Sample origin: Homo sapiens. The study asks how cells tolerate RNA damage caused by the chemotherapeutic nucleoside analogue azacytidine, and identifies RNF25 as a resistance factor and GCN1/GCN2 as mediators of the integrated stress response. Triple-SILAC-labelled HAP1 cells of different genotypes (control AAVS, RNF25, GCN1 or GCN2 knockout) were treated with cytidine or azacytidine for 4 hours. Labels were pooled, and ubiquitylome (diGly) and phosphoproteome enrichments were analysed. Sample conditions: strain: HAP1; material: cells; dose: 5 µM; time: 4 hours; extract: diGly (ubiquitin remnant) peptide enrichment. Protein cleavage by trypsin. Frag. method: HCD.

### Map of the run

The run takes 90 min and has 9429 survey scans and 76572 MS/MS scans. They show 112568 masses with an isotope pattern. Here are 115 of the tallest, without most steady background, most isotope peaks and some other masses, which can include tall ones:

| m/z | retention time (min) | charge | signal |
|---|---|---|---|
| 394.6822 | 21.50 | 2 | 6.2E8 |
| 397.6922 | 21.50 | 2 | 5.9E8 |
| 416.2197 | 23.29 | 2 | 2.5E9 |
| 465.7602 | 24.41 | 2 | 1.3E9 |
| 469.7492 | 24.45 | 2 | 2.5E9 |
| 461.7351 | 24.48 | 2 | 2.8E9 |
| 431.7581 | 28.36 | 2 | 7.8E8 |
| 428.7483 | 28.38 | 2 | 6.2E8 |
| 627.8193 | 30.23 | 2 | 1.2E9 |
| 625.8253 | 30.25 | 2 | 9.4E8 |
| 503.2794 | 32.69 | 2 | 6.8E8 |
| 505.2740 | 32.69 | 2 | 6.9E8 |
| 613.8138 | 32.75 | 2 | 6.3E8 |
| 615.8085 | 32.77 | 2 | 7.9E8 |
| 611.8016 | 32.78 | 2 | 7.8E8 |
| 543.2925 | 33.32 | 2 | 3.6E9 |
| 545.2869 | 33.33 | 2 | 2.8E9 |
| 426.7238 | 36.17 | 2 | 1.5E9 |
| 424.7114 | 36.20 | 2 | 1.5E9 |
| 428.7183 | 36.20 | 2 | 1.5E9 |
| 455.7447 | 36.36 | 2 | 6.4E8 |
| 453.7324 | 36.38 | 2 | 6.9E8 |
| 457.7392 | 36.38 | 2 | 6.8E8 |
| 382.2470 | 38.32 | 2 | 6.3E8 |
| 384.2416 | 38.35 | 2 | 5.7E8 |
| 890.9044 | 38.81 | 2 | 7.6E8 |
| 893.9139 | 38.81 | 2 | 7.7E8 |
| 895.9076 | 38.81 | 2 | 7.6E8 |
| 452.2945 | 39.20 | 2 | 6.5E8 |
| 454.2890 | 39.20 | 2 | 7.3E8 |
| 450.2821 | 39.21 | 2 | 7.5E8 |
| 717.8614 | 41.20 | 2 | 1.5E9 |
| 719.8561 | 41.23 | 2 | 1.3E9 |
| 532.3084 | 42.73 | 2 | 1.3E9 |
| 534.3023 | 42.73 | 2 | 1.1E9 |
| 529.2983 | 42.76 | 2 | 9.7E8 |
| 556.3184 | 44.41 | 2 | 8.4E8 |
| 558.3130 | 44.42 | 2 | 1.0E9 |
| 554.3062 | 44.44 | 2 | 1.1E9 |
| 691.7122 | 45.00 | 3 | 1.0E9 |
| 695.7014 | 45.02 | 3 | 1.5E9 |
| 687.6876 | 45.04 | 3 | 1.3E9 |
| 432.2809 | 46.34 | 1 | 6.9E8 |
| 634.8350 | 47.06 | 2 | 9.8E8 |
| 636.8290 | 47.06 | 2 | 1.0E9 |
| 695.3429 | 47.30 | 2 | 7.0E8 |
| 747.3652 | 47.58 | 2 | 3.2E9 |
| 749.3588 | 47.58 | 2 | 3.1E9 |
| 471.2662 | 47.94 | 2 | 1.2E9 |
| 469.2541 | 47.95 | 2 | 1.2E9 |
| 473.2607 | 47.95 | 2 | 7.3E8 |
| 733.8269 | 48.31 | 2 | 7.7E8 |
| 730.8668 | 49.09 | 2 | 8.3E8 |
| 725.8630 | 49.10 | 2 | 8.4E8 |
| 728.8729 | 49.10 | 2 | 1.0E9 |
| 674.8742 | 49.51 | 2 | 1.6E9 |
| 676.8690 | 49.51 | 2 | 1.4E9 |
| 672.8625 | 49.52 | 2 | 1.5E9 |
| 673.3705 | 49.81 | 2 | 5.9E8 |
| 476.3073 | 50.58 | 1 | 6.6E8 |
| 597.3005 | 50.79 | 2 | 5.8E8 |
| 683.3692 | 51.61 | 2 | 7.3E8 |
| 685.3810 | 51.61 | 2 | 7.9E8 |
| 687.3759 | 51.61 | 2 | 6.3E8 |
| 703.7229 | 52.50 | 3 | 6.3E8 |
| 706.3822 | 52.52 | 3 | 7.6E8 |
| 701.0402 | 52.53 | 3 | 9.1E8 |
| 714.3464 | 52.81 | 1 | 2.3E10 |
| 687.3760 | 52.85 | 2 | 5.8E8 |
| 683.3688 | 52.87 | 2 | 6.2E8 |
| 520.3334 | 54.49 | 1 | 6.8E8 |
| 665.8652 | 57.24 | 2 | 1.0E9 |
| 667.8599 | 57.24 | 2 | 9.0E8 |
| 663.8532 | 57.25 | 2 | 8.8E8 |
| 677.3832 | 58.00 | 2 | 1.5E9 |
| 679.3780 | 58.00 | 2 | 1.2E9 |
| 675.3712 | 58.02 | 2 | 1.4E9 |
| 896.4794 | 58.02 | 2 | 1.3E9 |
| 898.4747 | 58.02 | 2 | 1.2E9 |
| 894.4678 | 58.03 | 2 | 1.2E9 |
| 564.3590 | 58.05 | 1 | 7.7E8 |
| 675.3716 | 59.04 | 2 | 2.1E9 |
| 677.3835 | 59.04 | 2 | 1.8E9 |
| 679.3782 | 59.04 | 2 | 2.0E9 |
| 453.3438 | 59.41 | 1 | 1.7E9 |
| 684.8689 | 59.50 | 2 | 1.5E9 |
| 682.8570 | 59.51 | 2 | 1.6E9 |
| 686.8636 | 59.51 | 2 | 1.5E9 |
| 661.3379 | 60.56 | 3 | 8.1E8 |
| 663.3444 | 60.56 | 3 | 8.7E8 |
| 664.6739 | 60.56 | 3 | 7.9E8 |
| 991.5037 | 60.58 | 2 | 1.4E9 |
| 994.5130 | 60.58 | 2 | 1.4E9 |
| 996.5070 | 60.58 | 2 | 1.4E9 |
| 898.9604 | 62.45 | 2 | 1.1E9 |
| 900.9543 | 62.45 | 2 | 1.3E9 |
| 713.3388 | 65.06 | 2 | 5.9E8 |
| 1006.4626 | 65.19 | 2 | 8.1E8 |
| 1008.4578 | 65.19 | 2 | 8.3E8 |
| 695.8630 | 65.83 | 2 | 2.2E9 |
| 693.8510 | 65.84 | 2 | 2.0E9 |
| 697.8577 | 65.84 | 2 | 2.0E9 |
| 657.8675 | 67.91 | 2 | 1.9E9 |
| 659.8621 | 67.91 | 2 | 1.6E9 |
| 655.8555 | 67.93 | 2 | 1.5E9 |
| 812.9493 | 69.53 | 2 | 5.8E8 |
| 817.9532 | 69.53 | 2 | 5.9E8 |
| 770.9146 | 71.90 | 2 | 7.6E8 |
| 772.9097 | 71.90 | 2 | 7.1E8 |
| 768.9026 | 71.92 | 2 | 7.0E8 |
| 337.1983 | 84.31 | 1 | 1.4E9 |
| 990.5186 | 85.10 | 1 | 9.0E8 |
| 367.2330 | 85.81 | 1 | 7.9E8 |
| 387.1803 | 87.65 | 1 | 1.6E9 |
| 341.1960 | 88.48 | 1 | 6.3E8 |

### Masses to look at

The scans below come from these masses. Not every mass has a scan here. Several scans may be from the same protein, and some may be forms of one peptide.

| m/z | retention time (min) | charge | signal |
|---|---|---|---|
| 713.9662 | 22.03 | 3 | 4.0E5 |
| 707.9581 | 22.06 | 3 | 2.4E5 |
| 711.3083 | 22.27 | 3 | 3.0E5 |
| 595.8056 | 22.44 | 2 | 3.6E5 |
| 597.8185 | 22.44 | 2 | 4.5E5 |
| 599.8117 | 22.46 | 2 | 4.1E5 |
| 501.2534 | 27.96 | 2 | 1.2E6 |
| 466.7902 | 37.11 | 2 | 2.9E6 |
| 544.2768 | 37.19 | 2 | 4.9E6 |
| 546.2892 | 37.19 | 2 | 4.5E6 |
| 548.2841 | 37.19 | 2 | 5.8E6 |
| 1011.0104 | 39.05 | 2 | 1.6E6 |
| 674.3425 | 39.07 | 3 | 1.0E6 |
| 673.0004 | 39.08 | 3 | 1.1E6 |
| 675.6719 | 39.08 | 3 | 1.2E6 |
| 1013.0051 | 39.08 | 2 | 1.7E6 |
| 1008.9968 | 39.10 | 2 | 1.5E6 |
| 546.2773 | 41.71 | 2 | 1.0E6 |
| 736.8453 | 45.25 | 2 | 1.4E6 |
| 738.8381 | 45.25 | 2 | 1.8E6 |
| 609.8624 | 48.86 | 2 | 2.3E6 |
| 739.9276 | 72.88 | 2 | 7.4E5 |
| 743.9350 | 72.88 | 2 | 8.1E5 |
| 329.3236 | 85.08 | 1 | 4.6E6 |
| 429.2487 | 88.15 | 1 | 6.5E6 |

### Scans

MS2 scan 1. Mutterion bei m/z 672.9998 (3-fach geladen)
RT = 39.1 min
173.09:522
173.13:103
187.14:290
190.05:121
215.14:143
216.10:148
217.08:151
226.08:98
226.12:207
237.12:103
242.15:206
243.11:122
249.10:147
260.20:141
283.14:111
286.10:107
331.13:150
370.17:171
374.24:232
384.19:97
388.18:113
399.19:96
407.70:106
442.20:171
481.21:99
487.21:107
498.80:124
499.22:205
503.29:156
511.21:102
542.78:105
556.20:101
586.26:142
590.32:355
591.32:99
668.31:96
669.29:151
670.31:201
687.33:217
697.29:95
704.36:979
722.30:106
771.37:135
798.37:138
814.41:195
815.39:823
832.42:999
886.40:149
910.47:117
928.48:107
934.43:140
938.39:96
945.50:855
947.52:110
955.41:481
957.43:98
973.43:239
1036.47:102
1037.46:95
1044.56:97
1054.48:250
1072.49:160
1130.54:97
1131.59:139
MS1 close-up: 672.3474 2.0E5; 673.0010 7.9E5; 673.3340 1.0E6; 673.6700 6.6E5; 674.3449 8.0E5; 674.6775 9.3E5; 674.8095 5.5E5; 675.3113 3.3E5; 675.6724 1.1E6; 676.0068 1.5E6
Leading candidate: TASQGPQTDSVIQNSENIK (99%)
Protein: Rho guanine nucleotide exchange factor 12 (ARHGEF12, Q9NZN5)
Assignments: 260.20: y2, 374.24: y3, 503.29: y4, 590.32: y5, 704.36: y6, 832.42: y7, 945.50: y8, 1044.56: y9, 1131.59: y10, 815.39: y15^2, 173.09: b2, 388.18: b4, 670.31: b7, 771.37: b8, 886.40: b9, 973.43: b10, 1072.49: b11, 687.33: y6-NH3, 814.41: y7-H2O, 407.70: y7-H2O^2, 928.48: y8-NH3, 370.17: b4-H2O, 955.41: b10-H2O, 1054.48: b11-H2O, 216.10: int SQ, 217.08: int TD, 226.12: int PQ, 242.15: int IQ, 243.11: int QN, 283.14: int QGP, 331.13: int NSE, 384.19: int GPQT, 442.20: int PQTD

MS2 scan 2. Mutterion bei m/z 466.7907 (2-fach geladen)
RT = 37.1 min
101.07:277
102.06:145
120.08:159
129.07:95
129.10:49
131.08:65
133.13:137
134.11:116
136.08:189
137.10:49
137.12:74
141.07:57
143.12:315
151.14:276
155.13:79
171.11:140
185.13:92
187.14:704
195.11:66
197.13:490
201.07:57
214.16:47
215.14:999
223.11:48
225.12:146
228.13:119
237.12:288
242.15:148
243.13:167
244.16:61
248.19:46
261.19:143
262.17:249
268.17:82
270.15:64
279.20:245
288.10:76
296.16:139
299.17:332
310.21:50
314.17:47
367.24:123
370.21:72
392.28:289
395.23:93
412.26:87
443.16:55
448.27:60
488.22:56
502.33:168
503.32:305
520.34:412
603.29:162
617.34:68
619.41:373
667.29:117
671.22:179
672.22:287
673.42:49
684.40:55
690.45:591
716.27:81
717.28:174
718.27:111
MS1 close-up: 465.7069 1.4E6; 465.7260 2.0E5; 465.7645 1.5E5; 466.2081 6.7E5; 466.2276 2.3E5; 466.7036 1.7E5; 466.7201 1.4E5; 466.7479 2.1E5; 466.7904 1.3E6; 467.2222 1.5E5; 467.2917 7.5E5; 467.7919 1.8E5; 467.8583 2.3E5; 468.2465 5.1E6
Leading candidate: ELAVQIQK[+4.0251] (99%)
Protein: Eukaryotic initiation factor 4A-III (EIF4A3, P38919)
Assignments: 151.14: y1, 279.20: y2, 392.28: y3, 520.34: y4, 619.41: y5, 310.21: y5^2, 690.45: y6, 243.13: b2, 314.17: b3, 133.13: y1-H2O, 134.11: y1-NH3, 261.19: y2-H2O, 262.17: y2-NH3, 502.33: y4-H2O, 503.32: y4-NH3, 673.42: y6-NH3, 225.12: b2-H2O, 296.16: b3-H2O, 395.23: b4-H2O, 102.06: a1, 215.14: a2, 143.12: int AV-CO, 171.11: int AV, 185.13: int LA, 214.16: int QI-CO, 228.13: int VQ, 242.15: int QI, 299.17: int AVQ, 370.21: int QIQ, 412.26: int LAVQ, 101.07: imm Q

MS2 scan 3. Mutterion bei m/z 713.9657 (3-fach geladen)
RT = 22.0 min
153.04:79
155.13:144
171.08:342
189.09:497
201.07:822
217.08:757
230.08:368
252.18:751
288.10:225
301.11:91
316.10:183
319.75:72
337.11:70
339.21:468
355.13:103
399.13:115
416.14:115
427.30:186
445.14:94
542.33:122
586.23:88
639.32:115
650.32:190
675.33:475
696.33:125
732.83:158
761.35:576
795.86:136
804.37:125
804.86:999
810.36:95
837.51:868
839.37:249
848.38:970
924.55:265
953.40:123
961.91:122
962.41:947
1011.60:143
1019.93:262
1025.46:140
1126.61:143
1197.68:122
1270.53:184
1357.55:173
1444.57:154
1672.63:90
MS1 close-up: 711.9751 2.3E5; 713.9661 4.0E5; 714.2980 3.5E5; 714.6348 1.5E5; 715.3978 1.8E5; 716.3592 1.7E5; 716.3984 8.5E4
Leading candidate: TDC[+125.0477]SSGDASR[+10.0083]PSSDNADSPK[+8.0142] (90%)
Protein: Rho guanine nucleotide exchange factor 12 (ARHGEF12, Q9NZN5)
Assignments: 155.13: y1, 252.18: y2, 339.21: y3, 639.32: y6, 1025.46: y10, 675.33: y13^2, 732.83: y14^2, 761.35: y15^2, 804.86: y16^2, 848.38: y17^2, 962.41: y18^2, 1019.93: y19^2, 217.08: b2, 445.14: b3, 795.86: y16-H2O^2, 839.37: y17-H2O^2, 953.40: y18-H2O^2, 189.09: a2, 230.08: int DN, 288.10: int C[+125.0477]S-CO, 301.11: int DNA, 316.10: int C[+125.0477]S, 416.14: int DNAD

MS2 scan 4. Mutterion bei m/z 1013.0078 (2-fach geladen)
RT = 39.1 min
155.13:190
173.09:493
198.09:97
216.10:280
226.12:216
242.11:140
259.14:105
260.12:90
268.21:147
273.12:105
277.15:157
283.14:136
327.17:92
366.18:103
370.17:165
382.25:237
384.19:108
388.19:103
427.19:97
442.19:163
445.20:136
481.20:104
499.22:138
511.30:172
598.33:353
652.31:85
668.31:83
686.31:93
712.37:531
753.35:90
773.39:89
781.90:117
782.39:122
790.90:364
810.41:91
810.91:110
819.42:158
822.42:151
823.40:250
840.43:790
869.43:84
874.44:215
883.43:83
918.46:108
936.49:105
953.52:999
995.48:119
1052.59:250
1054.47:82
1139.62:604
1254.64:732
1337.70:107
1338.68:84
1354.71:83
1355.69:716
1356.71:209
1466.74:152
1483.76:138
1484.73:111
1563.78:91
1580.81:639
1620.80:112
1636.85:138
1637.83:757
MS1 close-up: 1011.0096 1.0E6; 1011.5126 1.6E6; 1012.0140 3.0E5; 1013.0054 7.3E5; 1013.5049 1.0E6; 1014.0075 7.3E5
Against scan 1, the neutral mass is about 8.02 Da heavier. Recurring here: scan 1's b2 and b4. Moved by the same mass: scan 1's y3 to 382.25, y4 to 511.30, y5 to 598.33, y6 to 712.37, y7 to 840.43.
Leading candidate: TASQGPQTDSVIQNSENIK[+8.0142] (99%)
Protein: Rho guanine nucleotide exchange factor 12 (ARHGEF12, Q9NZN5)
Assignments: 155.13: y1, 268.21: y2, 382.25: y3, 511.30: y4, 598.33: y5, 712.37: y6, 840.43: y7, 953.52: y8, 1052.59: y9, 1139.62: y10, 1254.64: y11, 1355.69: y12, 1483.76: y13, 1580.81: y14, 790.90: y14^2, 1637.83: y15, 819.42: y15^2, 883.43: y16^2, 173.09: b2, 260.12: b3, 388.19: b4, 445.20: b5, 822.42: y7-H2O, 823.40: y7-NH3, 936.49: y8-NH3, 1337.70: y12-H2O, 1338.68: y12-NH3, 1466.74: y13-NH3, 1563.78: y14-NH3, 781.90: y14-H2O^2, 782.39: y14-NH3^2, 1620.80: y15-NH3, 810.41: y15-H2O^2, 810.91: y15-NH3^2, 874.44: y16-H2O^2, 918.46: y17-NH3^2, 242.11: b3-H2O, 370.17: b4-H2O, 427.19: b5-H2O, 652.31: b7-H2O, 753.35: b8-H2O, 1054.47: b11-H2O, 198.09: int SQ-H2O, 216.10: int SQ, 226.12: int PQ, 273.12: int SQG, 283.14: int QGP, 327.17: int PQT, 384.19: int GPQT, 442.19: int PQTD

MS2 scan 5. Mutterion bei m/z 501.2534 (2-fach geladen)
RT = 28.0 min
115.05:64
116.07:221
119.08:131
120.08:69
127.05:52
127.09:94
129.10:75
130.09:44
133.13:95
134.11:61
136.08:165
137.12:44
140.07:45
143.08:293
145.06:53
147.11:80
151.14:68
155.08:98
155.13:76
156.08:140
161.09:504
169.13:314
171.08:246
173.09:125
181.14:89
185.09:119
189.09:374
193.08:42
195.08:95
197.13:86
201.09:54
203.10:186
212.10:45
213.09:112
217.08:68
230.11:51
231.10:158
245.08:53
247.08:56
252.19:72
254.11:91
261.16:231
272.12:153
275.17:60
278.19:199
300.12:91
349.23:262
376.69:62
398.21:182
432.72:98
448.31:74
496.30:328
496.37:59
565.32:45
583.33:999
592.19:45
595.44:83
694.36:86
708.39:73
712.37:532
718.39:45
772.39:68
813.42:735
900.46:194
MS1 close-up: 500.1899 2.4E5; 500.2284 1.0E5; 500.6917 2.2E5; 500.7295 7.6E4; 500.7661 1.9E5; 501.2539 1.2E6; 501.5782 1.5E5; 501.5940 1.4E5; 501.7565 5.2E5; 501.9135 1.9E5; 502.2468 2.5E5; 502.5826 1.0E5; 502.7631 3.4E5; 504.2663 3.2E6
Leading candidate: TSTESFAPR[+6.0201] (99%)
Protein: Rho guanine nucleotide exchange factor 12 (ARHGEF12, Q9NZN5)
Assignments: 181.14: y1, 278.19: y2, 349.23: y3, 496.30: y4, 583.33: y5, 712.37: y6, 813.42: y7, 900.46: y8, 189.09: b2, 261.16: y2-NH3, 565.32: y5-H2O, 694.36: y6-H2O, 398.21: y7-H2O^2, 171.08: b2-H2O, 272.12: b3-H2O, 161.09: a2, 203.10: int TE-CO, 213.09: int TE-H2O, 217.08: int ES, 231.10: int TE, 120.08: imm F

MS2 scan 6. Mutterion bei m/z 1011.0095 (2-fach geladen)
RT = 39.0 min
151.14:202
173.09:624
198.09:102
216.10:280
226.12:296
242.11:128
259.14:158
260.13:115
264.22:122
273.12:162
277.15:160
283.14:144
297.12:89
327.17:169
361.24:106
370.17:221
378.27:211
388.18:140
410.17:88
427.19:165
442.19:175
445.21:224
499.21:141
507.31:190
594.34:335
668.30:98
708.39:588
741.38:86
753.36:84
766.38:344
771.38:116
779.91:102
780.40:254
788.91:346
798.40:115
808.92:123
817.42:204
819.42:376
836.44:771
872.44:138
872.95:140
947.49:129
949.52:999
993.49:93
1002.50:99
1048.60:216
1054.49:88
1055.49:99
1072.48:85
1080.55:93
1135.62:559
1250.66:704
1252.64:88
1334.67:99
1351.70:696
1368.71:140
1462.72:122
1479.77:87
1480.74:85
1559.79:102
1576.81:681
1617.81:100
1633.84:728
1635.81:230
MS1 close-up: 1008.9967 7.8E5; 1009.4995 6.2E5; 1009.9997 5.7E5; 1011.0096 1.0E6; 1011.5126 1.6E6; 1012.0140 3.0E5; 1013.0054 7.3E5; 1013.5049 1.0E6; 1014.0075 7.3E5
Relative to scan 1, the neutral mass is about 4.03 Da heavier. Recurring here: scan 1's b2, b4 and b11. Shifted by that mass: that scan's y2 to 264.22, y3 to 378.27, y4 to 507.31, y5 to 594.34, y6 to 708.39.
Leading candidate: TASQGPQTDSVIQNSENIK[+4.0251] (99%)
Protein: Rho guanine nucleotide exchange factor 12 (ARHGEF12, Q9NZN5)
Assignments: 151.14: y1, 264.22: y2, 378.27: y3, 507.31: y4, 594.34: y5, 708.39: y6, 836.44: y7, 949.52: y8, 1048.60: y9, 1135.62: y10, 1250.66: y11, 1351.70: y12, 1479.77: y13, 1576.81: y14, 788.91: y14^2, 1633.84: y15, 817.42: y15^2, 173.09: b2, 260.13: b3, 388.18: b4, 445.21: b5, 1072.48: b11, 361.24: y3-NH3, 819.42: y7-NH3, 1334.67: y12-NH3, 1462.72: y13-NH3, 1559.79: y14-NH3, 779.91: y14-H2O^2, 780.40: y14-NH3^2, 808.92: y15-NH3^2, 872.44: y16-H2O^2, 242.11: b3-H2O, 370.17: b4-H2O, 427.19: b5-H2O, 753.36: b8-H2O, 1054.49: b11-H2O, 1002.50: p-NH3^2, 198.09: int SQ-H2O, 216.10: int SQ, 226.12: int PQ, 273.12: int SQG, 283.14: int QGP, 327.17: int PQT, 442.19: int PQTD, 1055.49: b11-H2O M+1

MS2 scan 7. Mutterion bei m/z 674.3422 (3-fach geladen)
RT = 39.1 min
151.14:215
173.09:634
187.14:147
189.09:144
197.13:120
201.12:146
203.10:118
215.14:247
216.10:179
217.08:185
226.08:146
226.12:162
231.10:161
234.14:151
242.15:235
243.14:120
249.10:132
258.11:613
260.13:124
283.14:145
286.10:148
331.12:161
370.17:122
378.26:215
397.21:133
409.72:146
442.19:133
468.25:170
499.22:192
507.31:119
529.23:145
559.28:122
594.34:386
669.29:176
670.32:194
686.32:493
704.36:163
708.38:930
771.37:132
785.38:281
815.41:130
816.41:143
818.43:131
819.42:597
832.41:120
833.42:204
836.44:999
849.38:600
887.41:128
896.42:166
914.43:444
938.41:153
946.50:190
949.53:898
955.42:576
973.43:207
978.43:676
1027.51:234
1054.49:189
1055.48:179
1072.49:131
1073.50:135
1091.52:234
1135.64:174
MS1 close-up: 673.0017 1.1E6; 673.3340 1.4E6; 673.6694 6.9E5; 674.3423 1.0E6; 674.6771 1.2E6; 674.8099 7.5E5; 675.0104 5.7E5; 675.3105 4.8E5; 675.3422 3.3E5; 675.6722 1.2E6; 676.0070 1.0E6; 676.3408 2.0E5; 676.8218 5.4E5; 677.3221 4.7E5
The same neutral mass as scan 6, in a different charge state and at about the same time. The peaks in common include that scan's y1, y3, y4, y5, y6, y7, y8 and y10.
Leading candidate: TASQGPQTDSVIQNSENIK[+4.0251] (99%)
Protein: Rho guanine nucleotide exchange factor 12 (ARHGEF12, Q9NZN5)
Assignments: 151.14: y1, 378.26: y3, 507.31: y4, 594.34: y5, 708.38: y6, 836.44: y7, 949.53: y8, 1135.64: y10, 173.09: b2, 260.13: b3, 670.32: b7, 771.37: b8, 973.43: b10, 1072.49: b11, 818.43: y7-H2O, 819.42: y7-NH3, 409.72: y7-H2O^2, 370.17: b4-H2O, 955.42: b10-H2O, 1054.49: b11-H2O, 1055.48: b11-NH3, 189.09: int TD-CO, 216.10: int SQ, 217.08: int TD, 226.12: int PQ, 242.15: int IQ, 283.14: int QGP, 331.12: int NSE, 442.19: int PQTD, 529.23: int PQTDS, 1073.50: b11 M+1

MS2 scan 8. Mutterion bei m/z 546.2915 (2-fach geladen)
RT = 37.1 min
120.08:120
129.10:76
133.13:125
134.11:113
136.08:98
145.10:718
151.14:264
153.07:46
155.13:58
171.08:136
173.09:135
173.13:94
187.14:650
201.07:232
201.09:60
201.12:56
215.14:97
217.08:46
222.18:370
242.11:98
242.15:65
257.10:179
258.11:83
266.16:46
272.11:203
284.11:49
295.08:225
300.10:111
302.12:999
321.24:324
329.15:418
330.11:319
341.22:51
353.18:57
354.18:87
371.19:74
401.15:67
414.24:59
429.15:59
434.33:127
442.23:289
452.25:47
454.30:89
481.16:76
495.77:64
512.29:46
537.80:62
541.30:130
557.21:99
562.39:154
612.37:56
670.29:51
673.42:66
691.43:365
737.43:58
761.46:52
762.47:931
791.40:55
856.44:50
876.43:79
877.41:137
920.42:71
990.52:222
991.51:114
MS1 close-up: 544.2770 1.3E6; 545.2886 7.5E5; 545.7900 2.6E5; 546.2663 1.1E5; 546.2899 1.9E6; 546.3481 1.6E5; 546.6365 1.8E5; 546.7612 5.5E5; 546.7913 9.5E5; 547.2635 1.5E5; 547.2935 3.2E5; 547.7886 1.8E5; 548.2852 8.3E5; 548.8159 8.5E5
Leading candidate: TC[+125.0477]AEQIVAK[+4.0251] (90%)
Protein: Rho guanine nucleotide exchange factor 12 (ARHGEF12, Q9NZN5)
Assignments: 151.14: y1, 222.18: y2, 321.24: y3, 434.33: y4, 562.39: y5, 691.43: y6, 762.47: y7, 990.52: y8, 495.77: y8^2, 330.11: b2, 401.15: b3, 133.13: y1-H2O, 134.11: y1-NH3, 673.42: y6-H2O, 302.12: a2, 173.09: int AE-CO, 201.09: int AE, 242.15: int QI, 258.11: int EQ, 272.11: int C[+125.0477]A-CO, 300.10: int C[+125.0477]A, 329.15: int AEQ, 341.22: int QIV, 353.18: int EQI-H2O, 371.19: int EQI, 429.15: int C[+125.0477]AE, 442.23: int AEQI, 557.21: int C[+125.0477]AEQ

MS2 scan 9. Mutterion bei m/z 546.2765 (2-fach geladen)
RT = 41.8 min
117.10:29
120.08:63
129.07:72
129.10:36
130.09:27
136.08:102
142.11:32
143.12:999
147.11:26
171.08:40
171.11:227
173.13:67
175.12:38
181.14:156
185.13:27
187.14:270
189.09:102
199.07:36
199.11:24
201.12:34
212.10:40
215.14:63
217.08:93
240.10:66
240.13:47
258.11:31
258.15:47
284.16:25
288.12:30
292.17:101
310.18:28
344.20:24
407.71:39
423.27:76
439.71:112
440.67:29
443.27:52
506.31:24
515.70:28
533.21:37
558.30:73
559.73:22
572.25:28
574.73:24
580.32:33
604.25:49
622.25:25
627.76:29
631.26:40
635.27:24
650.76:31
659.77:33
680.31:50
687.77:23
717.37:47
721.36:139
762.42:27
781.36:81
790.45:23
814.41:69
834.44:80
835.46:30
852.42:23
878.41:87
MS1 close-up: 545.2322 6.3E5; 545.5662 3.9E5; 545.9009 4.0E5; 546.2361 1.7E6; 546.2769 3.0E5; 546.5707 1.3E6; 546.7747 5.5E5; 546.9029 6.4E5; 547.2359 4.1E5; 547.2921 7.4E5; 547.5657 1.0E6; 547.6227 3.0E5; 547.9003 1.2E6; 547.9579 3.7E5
Leading candidate: EQIYDVYR[+6.0201] (99%)
Protein: Eukaryotic initiation factor 4A-III (EIF4A3, P38919)
Assignments: 181.14: y1, 344.20: y2, 443.27: y3, 558.30: y4, 721.36: y5, 834.44: y6, 258.11: b2, 240.10: b2-H2O, 136.08: imm Y

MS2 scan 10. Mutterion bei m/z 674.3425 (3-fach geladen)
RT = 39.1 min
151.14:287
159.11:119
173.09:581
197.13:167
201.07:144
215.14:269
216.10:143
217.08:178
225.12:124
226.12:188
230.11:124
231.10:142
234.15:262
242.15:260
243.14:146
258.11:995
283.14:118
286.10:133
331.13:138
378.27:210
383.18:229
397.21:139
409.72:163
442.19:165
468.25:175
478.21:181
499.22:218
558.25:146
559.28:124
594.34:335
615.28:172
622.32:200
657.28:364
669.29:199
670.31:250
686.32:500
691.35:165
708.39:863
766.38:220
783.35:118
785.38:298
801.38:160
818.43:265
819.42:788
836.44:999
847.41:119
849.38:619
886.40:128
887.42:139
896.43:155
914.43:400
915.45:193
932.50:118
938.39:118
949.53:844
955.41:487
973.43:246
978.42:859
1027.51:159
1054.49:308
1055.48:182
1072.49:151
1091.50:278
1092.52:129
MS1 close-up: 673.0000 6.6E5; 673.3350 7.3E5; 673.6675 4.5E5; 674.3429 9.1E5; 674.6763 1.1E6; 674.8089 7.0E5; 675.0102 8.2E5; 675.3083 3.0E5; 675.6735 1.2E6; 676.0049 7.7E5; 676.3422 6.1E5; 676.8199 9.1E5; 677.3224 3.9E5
The same precursor as scan 7 and at about the same time. Recurring here: scan 7's b10, b11, y1, y3, y5, y6, y7 and y8.
Leading candidate: TASQGPQTDSVIQNSENIK[+4.0251] (99%)
Protein: Rho guanine nucleotide exchange factor 12 (ARHGEF12, Q9NZN5)
Assignments: 151.14: y1, 378.27: y3, 594.34: y5, 708.39: y6, 836.44: y7, 949.53: y8, 173.09: b2, 886.40: b9, 973.43: b10, 1072.49: b11, 691.35: y6-NH3, 818.43: y7-H2O, 819.42: y7-NH3, 409.72: y7-H2O^2, 932.50: y8-NH3, 955.41: b10-H2O, 1054.49: b11-H2O, 216.10: int SQ, 217.08: int TD, 226.12: int PQ, 230.11: int QT, 242.15: int IQ, 283.14: int QGP, 331.13: int NSE, 442.19: int PQTD

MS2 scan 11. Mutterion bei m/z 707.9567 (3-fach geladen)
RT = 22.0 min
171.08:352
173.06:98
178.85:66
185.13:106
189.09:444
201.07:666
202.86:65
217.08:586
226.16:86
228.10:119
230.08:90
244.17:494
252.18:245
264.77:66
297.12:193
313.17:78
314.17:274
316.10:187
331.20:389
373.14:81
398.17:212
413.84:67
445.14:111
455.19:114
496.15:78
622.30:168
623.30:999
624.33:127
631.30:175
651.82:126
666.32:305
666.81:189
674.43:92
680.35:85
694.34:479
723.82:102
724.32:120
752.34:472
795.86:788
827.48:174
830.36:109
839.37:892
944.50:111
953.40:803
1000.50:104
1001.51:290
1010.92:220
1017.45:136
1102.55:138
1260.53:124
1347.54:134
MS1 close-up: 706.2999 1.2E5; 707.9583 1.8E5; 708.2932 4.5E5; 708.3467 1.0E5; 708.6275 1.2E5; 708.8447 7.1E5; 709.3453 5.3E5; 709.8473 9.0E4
Relative to scan 3, the neutral mass is about 18.03 Da lighter. Shared peaks include scan 3's b2 and b3. Shifted by that mass, divided by the ion's charge: that scan's y13^2 to 666.32, y14^2 to 723.82, y15^2 to 752.34, y16^2 to 795.86, y17^2 to 839.37.
Leading candidate: TDC[+125.0477]SSGDASRPSSDNADSPK (90%)
Protein: Rho guanine nucleotide exchange factor 12 (ARHGEF12, Q9NZN5)
Assignments: 244.17: y2, 331.20: y3, 631.30: y6, 1017.45: y10, 666.32: y13^2, 723.82: y14^2, 752.34: y15^2, 795.86: y16^2, 839.37: y17^2, 953.40: y18^2, 1010.92: y19^2, 217.08: b2, 445.14: b3, 226.16: y2-H2O, 314.17: y3-NH3, 830.36: y17-H2O^2, 189.09: a2, 173.06: int GD, 230.08: int DN, 316.10: int C[+125.0477]S, 724.32: y14^2 M+1

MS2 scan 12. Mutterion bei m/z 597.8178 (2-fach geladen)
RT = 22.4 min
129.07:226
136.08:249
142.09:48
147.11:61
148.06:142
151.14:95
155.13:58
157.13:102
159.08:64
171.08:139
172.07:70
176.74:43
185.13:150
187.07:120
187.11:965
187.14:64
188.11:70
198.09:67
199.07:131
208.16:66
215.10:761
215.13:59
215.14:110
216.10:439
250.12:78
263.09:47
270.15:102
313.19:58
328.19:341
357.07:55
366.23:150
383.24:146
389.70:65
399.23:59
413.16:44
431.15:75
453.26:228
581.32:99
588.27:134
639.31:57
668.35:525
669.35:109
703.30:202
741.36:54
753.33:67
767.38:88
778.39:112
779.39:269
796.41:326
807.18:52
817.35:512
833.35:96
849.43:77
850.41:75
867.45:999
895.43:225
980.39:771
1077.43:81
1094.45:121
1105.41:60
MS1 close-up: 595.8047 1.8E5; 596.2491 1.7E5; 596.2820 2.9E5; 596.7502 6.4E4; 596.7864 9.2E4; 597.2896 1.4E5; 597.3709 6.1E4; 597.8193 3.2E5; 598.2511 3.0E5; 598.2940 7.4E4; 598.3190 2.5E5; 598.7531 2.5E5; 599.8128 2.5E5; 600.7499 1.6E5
Leading candidate: DVIAQSQSGTGK[+4.0251] (99%)
Protein: Eukaryotic initiation factor 4A-III (EIF4A3, P38919)
Assignments: 151.14: y1, 208.16: y2, 366.23: y4, 453.26: y5, 581.32: y6, 668.35: y7, 796.41: y8, 867.45: y9, 215.10: b2, 328.19: b3, 399.23: b4, 778.39: y8-H2O, 779.39: y8-NH3, 389.70: y8-H2O^2, 849.43: y9-H2O, 850.41: y9-NH3, 187.11: a2, 157.13: int IA-CO, 159.08: int GT, 185.13: int IA, 198.09: int QS-H2O, 216.10: int QS

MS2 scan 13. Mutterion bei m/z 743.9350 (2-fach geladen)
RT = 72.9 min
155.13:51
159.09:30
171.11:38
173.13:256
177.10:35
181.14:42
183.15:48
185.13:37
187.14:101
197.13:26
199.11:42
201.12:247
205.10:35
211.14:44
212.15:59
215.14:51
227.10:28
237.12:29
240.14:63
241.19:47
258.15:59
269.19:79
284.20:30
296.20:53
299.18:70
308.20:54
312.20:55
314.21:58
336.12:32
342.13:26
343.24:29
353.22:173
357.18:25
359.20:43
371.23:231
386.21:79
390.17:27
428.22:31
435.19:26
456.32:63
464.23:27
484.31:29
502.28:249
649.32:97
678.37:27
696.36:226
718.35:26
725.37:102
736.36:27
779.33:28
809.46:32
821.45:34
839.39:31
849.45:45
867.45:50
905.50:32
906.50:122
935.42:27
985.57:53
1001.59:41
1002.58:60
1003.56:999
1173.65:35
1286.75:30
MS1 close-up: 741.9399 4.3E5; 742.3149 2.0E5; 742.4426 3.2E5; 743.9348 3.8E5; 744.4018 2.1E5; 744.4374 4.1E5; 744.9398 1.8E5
Leading candidate: SILGLPPLPEDSIK[+8.0142] (99%)
Protein: Striatin-interacting protein 1 (STRIP1, Q5VSL9)
Assignments: 155.13: y1, 696.36: y6, 906.50: y8, 1003.56: y9, 502.28: y9^2, 1286.75: y12, 201.12: b2, 314.21: b3, 371.23: b4, 484.31: b5, 296.20: b3-H2O, 353.22: b4-H2O, 173.13: a2, 343.24: a4, 456.32: a5, 171.11: int LG, 183.15: int LP-CO, 199.11: int PE-CO, 211.14: int LP, 227.10: int PE, 284.20: int ILG, 308.20: int LPP, 342.13: int PED, 649.32: int PPLPED

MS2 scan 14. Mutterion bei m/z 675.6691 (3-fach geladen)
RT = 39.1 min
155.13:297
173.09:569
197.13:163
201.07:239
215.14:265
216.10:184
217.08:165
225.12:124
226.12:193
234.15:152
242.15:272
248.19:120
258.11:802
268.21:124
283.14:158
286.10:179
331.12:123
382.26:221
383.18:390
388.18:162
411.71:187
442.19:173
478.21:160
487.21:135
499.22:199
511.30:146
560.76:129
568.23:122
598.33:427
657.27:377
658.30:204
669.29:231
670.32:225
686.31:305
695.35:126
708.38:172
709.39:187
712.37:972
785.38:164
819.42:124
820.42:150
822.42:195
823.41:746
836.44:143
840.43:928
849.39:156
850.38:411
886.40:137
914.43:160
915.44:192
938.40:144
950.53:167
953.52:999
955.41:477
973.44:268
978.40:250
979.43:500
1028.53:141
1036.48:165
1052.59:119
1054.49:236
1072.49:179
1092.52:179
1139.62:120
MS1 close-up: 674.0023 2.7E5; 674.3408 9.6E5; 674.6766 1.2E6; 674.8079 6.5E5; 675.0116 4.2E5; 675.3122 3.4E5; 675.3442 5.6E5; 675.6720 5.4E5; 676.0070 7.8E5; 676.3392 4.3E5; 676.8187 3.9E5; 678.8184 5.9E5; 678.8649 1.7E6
The same neutral mass as scan 4, in a different charge state and at about the same time. Recurring here: that scan's y4, y5, y6, y7, y8, y9, y10 and y15^2.
Leading candidate: TASQGPQTDSVIQNSENIK[+8.0142] (99%)
Protein: Rho guanine nucleotide exchange factor 12 (ARHGEF12, Q9NZN5)
Assignments: 155.13: y1, 268.21: y2, 382.26: y3, 511.30: y4, 598.33: y5, 712.37: y6, 840.43: y7, 953.52: y8, 1052.59: y9, 1139.62: y10, 819.42: y15^2, 173.09: b2, 388.18: b4, 670.32: b7, 886.40: b9, 1072.49: b11, 695.35: y6-NH3, 822.42: y7-H2O, 823.41: y7-NH3, 411.71: y7-H2O^2, 955.41: b10-H2O, 1054.49: b11-H2O, 216.10: int SQ, 217.08: int TD, 226.12: int PQ, 242.15: int IQ, 283.14: int QGP, 331.12: int NSE, 442.19: int PQTD

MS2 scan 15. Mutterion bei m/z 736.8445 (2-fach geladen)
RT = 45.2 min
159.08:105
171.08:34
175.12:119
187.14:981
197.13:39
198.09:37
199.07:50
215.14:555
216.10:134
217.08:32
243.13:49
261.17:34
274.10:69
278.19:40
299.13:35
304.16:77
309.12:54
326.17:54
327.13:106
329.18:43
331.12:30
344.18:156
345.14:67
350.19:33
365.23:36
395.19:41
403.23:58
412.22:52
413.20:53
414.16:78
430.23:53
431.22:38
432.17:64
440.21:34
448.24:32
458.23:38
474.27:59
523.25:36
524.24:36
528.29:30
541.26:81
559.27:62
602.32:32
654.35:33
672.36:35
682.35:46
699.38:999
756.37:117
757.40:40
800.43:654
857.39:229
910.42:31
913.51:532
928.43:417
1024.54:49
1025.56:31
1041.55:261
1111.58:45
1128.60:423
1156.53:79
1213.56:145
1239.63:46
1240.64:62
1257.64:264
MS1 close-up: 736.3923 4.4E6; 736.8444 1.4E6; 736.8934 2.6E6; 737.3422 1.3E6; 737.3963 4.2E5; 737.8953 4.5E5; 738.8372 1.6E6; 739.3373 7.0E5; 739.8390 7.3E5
Leading candidate: TGTGDIATC[+125.0477]YSPR[+6.0201] (90%)
Protein: Rho guanine nucleotide exchange factor 12 (ARHGEF12, Q9NZN5)
Assignments: 278.19: y2, 365.23: y3, 528.29: y4, 857.39: y6, 928.43: y7, 1156.53: y9, 1213.56: y10, 159.08: b2, 432.17: b5, 261.17: y2-NH3, 910.42: y7-H2O, 299.13: b4-H2O, 414.16: b5-H2O

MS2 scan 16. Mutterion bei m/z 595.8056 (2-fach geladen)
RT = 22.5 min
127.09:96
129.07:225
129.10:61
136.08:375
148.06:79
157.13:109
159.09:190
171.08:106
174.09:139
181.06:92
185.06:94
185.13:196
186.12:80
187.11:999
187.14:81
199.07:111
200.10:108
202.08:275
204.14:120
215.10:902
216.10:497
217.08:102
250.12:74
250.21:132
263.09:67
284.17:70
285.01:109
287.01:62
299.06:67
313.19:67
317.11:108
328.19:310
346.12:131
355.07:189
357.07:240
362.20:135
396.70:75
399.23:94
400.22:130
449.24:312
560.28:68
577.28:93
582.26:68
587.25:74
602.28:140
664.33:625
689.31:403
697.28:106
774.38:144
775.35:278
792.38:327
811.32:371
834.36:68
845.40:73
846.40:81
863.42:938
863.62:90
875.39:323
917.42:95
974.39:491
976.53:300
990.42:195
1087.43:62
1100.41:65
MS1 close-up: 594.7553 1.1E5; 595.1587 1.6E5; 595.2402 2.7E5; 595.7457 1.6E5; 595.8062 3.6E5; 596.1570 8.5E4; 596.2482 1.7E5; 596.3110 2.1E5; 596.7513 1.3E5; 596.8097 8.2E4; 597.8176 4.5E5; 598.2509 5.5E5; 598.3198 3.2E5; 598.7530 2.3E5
Against scan 12, the neutral mass is about 4.02 Da lighter. The peaks in common include that scan's b2, b3 and b4. Shifted by that mass: that scan's y2 to 204.14, y4 to 362.20, y5 to 449.24, y7 to 664.33, y8 to 792.38.
Leading candidate: DVIAQSQSGTGK (99%)
Protein: Eukaryotic initiation factor 4A-III (EIF4A3, P38919)
Assignments: 204.14: y2, 362.20: y4, 449.24: y5, 664.33: y7, 792.38: y8, 396.70: y8^2, 863.42: y9, 215.10: b2, 328.19: b3, 399.23: b4, 129.10: y1-H2O, 186.12: y2-H2O, 560.28: y6-NH3, 774.38: y8-H2O, 775.35: y8-NH3, 845.40: y9-H2O, 846.40: y9-NH3, 187.11: a2, 157.13: int IA-CO, 185.13: int IA, 200.10: int AQ, 216.10: int QS, 313.19: int IAQ, 400.22: int IAQS

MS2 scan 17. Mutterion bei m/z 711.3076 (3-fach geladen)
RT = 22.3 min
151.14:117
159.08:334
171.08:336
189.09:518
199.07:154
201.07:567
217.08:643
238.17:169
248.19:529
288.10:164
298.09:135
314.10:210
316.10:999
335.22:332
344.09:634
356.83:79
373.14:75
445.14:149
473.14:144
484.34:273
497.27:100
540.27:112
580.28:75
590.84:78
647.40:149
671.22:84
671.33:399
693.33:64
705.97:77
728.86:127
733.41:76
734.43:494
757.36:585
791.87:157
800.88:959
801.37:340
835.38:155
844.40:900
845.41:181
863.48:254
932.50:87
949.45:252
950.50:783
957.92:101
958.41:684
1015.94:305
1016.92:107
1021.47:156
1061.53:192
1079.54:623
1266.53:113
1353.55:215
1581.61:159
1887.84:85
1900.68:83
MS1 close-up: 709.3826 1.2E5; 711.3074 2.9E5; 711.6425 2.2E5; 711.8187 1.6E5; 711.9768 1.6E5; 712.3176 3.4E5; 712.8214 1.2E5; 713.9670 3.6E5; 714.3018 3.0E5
Against scan 11, this peptide measures about 10.05 Da heavier. The peaks in common include scan 11's b2 and b3. Shifted by that mass, divided by the ion's charge: scan 11's y13^2 to 671.33, y14^2 to 728.86, y15^2 to 757.36, y16^2 to 800.88, y17^2 to 844.40.
Leading candidate: TDC[+125.0477]SSGDASR[+6.0201]PSSDNADSPK[+4.0251] (90%)
Protein: Rho guanine nucleotide exchange factor 12 (ARHGEF12, Q9NZN5)
Assignments: 151.14: y1, 248.19: y2, 335.22: y3, 1021.47: y10, 671.33: y13^2, 728.86: y14^2, 757.36: y15^2, 800.88: y16^2, 844.40: y17^2, 958.41: y18^2, 1015.94: y19^2, 217.08: b2, 445.14: b3, 791.87: y16-H2O^2, 835.38: y17-H2O^2, 199.07: b2-H2O, 189.09: a2, 159.08: int AS, 288.10: int C[+125.0477]S-CO, 298.09: int C[+125.0477]S-H2O, 316.10: int C[+125.0477]S, 344.09: int DC[+125.0477]

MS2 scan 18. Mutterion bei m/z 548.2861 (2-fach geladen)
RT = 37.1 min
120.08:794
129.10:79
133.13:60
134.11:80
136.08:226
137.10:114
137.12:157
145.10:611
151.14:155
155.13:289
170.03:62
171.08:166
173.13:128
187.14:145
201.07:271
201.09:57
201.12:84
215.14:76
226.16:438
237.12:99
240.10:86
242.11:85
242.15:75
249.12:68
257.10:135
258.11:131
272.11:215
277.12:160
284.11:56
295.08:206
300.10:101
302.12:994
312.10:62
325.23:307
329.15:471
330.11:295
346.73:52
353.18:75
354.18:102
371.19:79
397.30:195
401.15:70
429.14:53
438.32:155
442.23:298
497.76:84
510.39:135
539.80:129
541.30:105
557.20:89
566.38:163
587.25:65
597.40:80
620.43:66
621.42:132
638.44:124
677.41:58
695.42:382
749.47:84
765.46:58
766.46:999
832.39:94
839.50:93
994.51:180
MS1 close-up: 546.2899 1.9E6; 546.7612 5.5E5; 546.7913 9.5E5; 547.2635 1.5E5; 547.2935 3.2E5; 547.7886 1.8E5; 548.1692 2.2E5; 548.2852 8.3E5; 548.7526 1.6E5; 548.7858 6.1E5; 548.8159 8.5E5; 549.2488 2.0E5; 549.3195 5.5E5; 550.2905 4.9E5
Relative to scan 8, the neutral mass is about 3.99 Da heavier. The peaks in common include scan 8's b3. Moved by the same mass: scan 8's y1 to 155.13, y2 to 226.16, y3 to 325.23, y4 to 438.32, y5 to 566.38.
Leading candidate: TC[+125.0477]AEQIVAK[+8.0142] (90%)
Protein: Rho guanine nucleotide exchange factor 12 (ARHGEF12, Q9NZN5)
Assignments: 155.13: y1, 226.16: y2, 325.23: y3, 438.32: y4, 566.38: y5, 695.42: y6, 766.46: y7, 994.51: y8, 497.76: y8^2, 401.15: b3, 137.12: y1-H2O, 677.41: y6-H2O, 312.10: b2-H2O, 302.12: a2, 329.15: int AEQ, 353.18: int EQI-H2O, 371.19: int EQI, 429.14: int C[+125.0477]AE, 442.23: int AEQI, 557.20: int C[+125.0477]AEQ

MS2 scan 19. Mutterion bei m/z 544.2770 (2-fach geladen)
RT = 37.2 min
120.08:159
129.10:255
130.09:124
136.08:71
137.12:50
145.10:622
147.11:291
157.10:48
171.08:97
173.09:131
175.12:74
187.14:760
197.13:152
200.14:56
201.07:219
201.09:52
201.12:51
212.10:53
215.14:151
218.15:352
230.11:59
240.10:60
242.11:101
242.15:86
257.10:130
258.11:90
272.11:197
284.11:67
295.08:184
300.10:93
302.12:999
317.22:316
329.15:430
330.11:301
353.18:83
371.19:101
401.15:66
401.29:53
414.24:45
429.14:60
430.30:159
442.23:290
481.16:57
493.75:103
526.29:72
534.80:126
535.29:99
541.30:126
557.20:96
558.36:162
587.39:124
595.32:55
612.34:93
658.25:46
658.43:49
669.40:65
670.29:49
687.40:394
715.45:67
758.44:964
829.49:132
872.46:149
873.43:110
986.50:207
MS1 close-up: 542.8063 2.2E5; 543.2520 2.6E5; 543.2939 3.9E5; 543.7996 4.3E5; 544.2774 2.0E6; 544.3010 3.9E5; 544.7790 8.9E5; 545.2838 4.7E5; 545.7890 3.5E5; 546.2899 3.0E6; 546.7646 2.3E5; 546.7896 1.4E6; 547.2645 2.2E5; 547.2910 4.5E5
Against scan 8, the neutral mass is about 4.03 Da lighter. The peaks in common include scan 8's b2 and b3. Shifted by that mass: that scan's y1 to 147.11, y2 to 218.15, y3 to 317.22, y4 to 430.30, y5 to 558.36.
Leading candidate: TC[+125.0477]AEQIVAK (90%)
Protein: Rho guanine nucleotide exchange factor 12 (ARHGEF12, Q9NZN5)
Assignments: 147.11: y1, 218.15: y2, 317.22: y3, 430.30: y4, 558.36: y5, 687.40: y6, 758.44: y7, 986.50: y8, 493.75: y8^2, 330.11: b2, 401.15: b3, 658.25: b5, 129.10: y1-H2O, 130.09: y1-NH3, 200.14: y2-H2O, 201.12: y2-NH3, 669.40: y6-H2O, 302.12: a2, 173.09: int AE-CO, 201.09: int AE, 230.11: int EQ-CO, 240.10: int EQ-H2O, 258.11: int EQ, 272.11: int C[+125.0477]A-CO, 300.10: int C[+125.0477]A, 329.15: int AEQ, 353.18: int EQI-H2O, 371.19: int EQI, 429.14: int C[+125.0477]AE, 442.23: int AEQI, 557.20: int C[+125.0477]AEQ

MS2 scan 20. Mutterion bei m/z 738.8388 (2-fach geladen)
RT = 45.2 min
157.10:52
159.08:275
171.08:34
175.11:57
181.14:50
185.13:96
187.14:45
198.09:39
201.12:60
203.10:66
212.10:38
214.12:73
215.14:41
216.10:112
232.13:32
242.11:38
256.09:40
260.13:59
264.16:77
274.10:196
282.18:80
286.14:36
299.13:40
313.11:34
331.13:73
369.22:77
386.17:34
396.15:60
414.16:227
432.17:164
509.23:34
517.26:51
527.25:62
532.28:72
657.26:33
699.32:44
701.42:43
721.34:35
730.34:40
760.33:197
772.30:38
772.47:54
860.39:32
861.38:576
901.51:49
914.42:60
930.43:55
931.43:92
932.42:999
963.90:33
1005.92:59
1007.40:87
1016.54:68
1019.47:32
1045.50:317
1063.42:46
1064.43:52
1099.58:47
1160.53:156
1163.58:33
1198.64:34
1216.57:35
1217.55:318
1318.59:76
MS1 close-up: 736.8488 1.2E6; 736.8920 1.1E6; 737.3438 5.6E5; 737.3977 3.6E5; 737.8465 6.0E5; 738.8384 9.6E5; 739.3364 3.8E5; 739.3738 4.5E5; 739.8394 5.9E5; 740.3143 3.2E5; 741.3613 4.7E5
Compared with scan 15, this peptide measures about 3.99 Da heavier. Recurring here: that scan's b2 and b5. Moved by the same mass: scan 15's y2 to 282.18, y3 to 369.22, y4 to 532.28, y6 to 861.38, y7 to 932.42.
Leading candidate: TGTGDIATC[+125.0477]YSPR[+10.0083] (90%)
Protein: Rho guanine nucleotide exchange factor 12 (ARHGEF12, Q9NZN5)
Assignments: 185.13: y1, 282.18: y2, 369.22: y3, 532.28: y4, 760.33: y5, 861.38: y6, 932.42: y7, 1045.50: y8, 1160.53: y9, 1217.55: y10, 1318.59: y11, 159.08: b2, 260.13: b3, 432.17: b5, 242.11: b3-H2O, 299.13: b4-H2O, 414.16: b5-H2O, 527.25: b6-H2O, 232.13: a3, 198.09: int GTG-H2O, 216.10: int GTG, 256.09: int TGD-H2O, 274.10: int TGD, 286.14: int GDI, 331.13: int GTGD

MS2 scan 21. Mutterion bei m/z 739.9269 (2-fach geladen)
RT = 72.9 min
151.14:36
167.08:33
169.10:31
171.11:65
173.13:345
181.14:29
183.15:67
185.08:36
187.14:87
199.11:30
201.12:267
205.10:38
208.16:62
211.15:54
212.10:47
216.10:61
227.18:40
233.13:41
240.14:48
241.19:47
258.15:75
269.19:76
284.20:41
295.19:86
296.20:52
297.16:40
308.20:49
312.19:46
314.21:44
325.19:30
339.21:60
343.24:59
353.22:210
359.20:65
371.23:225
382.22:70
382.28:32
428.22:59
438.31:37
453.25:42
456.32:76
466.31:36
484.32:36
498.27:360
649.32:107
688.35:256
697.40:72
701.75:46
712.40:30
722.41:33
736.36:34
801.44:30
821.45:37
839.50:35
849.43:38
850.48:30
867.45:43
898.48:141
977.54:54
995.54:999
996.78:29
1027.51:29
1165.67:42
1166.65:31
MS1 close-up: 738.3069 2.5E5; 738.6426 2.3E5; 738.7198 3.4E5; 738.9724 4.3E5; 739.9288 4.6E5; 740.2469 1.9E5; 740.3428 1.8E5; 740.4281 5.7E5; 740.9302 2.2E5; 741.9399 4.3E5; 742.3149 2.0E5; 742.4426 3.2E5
Against scan 13, this peptide measures about 8.02 Da lighter. Shared peaks include that scan's b2, b3, b4 and b5. Shifted by that mass, divided by the ion's charge: scan 13's y6 to 688.35, y8 to 898.48, y9 to 995.54, y9^2 to 498.27.
Leading candidate: SILGLPPLPEDSIK (99%)
Protein: Striatin-interacting protein 1 (STRIP1, Q5VSL9)
Assignments: 688.35: y6, 801.44: y7, 898.48: y8, 995.54: y9, 498.27: y9^2, 201.12: b2, 314.21: b3, 371.23: b4, 484.32: b5, 977.54: y9-H2O, 296.20: b3-H2O, 353.22: b4-H2O, 466.31: b5-H2O, 173.13: a2, 343.24: a4, 171.11: int LG, 183.15: int LP-CO, 211.15: int LP, 227.18: int IL, 284.20: int ILG, 308.20: int LPP, 649.32: int PPLPED

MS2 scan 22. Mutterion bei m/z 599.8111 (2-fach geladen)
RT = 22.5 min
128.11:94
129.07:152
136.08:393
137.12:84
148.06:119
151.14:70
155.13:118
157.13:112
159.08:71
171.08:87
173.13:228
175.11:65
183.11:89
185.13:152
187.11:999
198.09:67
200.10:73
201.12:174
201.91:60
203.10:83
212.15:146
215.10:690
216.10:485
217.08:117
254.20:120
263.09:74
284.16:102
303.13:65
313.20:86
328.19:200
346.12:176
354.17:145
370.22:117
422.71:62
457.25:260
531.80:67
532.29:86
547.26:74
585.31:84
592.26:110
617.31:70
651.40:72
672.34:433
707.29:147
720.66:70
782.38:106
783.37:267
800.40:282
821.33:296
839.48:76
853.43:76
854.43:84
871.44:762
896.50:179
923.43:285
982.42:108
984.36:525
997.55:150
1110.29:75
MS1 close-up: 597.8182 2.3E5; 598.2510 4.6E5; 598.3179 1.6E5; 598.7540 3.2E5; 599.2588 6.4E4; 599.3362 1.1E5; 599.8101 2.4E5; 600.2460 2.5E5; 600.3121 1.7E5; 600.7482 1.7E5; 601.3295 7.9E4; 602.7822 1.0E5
Relative to scan 16, the neutral mass is about 8.01 Da heavier. The peaks in common include that scan's b2 and b3. Shifted by that mass: that scan's y2 to 212.15, y4 to 370.22, y5 to 457.25, y7 to 672.34, y8 to 800.40.
Leading candidate: DVIAQSQSGTGK[+8.0142] (99%)
Protein: Eukaryotic initiation factor 4A-III (EIF4A3, P38919)
Assignments: 155.13: y1, 212.15: y2, 313.20: y3, 370.22: y4, 457.25: y5, 585.31: y6, 672.34: y7, 800.40: y8, 871.44: y9, 215.10: b2, 328.19: b3, 137.12: y1-H2O, 782.38: y8-H2O, 783.37: y8-NH3, 853.43: y9-H2O, 187.11: a2, 157.13: int IA-CO, 159.08: int GT, 185.13: int IA, 198.09: int QS-H2O, 200.10: int AQ, 216.10: int QS, 303.13: int SQS

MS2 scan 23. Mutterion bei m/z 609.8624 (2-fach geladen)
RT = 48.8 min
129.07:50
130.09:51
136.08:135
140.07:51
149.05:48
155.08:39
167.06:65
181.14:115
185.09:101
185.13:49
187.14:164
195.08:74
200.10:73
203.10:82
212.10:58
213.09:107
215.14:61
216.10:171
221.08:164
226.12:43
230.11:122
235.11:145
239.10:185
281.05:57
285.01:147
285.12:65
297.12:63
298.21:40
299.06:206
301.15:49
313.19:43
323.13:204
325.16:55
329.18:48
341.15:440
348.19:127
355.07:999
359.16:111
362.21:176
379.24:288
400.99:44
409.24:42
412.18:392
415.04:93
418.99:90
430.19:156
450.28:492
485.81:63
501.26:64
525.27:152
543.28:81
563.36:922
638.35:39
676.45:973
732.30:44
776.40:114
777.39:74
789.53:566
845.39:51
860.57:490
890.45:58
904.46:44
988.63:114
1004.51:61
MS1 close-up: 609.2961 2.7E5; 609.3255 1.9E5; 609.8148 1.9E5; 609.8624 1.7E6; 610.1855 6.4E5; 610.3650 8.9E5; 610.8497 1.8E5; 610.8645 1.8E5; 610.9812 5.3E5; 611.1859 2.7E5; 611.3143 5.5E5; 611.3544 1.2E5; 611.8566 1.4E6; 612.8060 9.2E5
Leading candidate: ETQALILAPTR[+6.0201] (99%)
Protein: Eukaryotic initiation factor 4A-III (EIF4A3, P38919)
Assignments: 181.14: y1, 379.24: y3, 450.28: y4, 563.36: y5, 676.45: y6, 789.53: y7, 860.57: y8, 988.63: y9, 359.16: b3, 430.19: b4, 543.28: b5, 362.21: y3-NH3, 485.81: y9-H2O^2, 213.09: b2-H2O, 341.15: b3-H2O, 412.18: b4-H2O, 525.27: b5-H2O, 638.35: b6-H2O, 203.10: a2, 185.13: int AL, 200.10: int QA, 212.10: int TQ-H2O, 230.11: int TQ, 298.21: int ALI, 301.15: int TQA, 313.19: int QAL

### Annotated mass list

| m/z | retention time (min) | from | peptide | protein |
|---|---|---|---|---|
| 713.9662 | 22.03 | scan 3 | TDC[+125.0477]SSGDASR[+10.0083]PSSDNADSPK[+8.0142] | ARHGEF12 |
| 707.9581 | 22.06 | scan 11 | TDC[+125.0477]SSGDASRPSSDNADSPK | ARHGEF12 |
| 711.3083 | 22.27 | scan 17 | TDC[+125.0477]SSGDASR[+6.0201]PSSDNADSPK[+4.0251] | ARHGEF12 |
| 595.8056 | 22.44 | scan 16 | DVIAQSQSGTGK | EIF4A3 |
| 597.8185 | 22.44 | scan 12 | DVIAQSQSGTGK[+4.0251] | EIF4A3 |
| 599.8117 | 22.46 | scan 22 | DVIAQSQSGTGK[+8.0142] | EIF4A3 |
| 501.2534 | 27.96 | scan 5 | TSTESFAPR[+6.0201] | ARHGEF12 |
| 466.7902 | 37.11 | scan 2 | ELAVQIQK[+4.0251] | EIF4A3 |
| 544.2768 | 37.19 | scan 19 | TC[+125.0477]AEQIVAK | ARHGEF12 |
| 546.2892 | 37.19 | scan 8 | TC[+125.0477]AEQIVAK[+4.0251] | ARHGEF12 |
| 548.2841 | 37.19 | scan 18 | TC[+125.0477]AEQIVAK[+8.0142] | ARHGEF12 |
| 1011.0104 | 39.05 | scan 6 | TASQGPQTDSVIQNSENIK[+4.0251] | ARHGEF12 |
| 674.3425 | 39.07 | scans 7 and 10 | TASQGPQTDSVIQNSENIK[+4.0251] | ARHGEF12 |
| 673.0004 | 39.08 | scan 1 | TASQGPQTDSVIQNSENIK | ARHGEF12 |
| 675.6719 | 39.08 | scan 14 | TASQGPQTDSVIQNSENIK[+8.0142] | ARHGEF12 |
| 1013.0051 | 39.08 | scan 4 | TASQGPQTDSVIQNSENIK[+8.0142] | ARHGEF12 |
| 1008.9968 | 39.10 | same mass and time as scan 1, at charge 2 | TASQGPQTDSVIQNSENIK | ARHGEF12 |
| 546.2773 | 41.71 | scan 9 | EQIYDVYR[+6.0201] | EIF4A3 |
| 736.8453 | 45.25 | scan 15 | TGTGDIATC[+125.0477]YSPR[+6.0201] | ARHGEF12 |
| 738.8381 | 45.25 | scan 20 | TGTGDIATC[+125.0477]YSPR[+10.0083] | ARHGEF12 |
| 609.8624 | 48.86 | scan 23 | ETQALILAPTR[+6.0201] | EIF4A3 |
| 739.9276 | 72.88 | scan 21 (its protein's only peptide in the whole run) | SILGLPPLPEDSIK | STRIP1 (rests on one peptide) |
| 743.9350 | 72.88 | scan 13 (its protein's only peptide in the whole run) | SILGLPPLPEDSIK[+8.0142] | STRIP1 (rests on one peptide) |
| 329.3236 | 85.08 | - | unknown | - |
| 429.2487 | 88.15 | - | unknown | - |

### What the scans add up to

- Scans 1, 3, 4, 5, 6, 7, 8, 10, 11, 14, 15, 17, 18, 19 and 20: 5 peptides of Rho guanine nucleotide exchange factor 12 (ARHGEF12, Q9NZN5). These scans cover residues 292-311, 517-525, 1286-1304 and 1317-1338 of its 1544 residues.
- Scans 2, 9, 12, 16, 22 and 23: 4 peptides of Eukaryotic initiation factor 4A-III (EIF4A3, P38919). These scans cover residues 77-88, 106-124 and 199-206 of its 411 residues.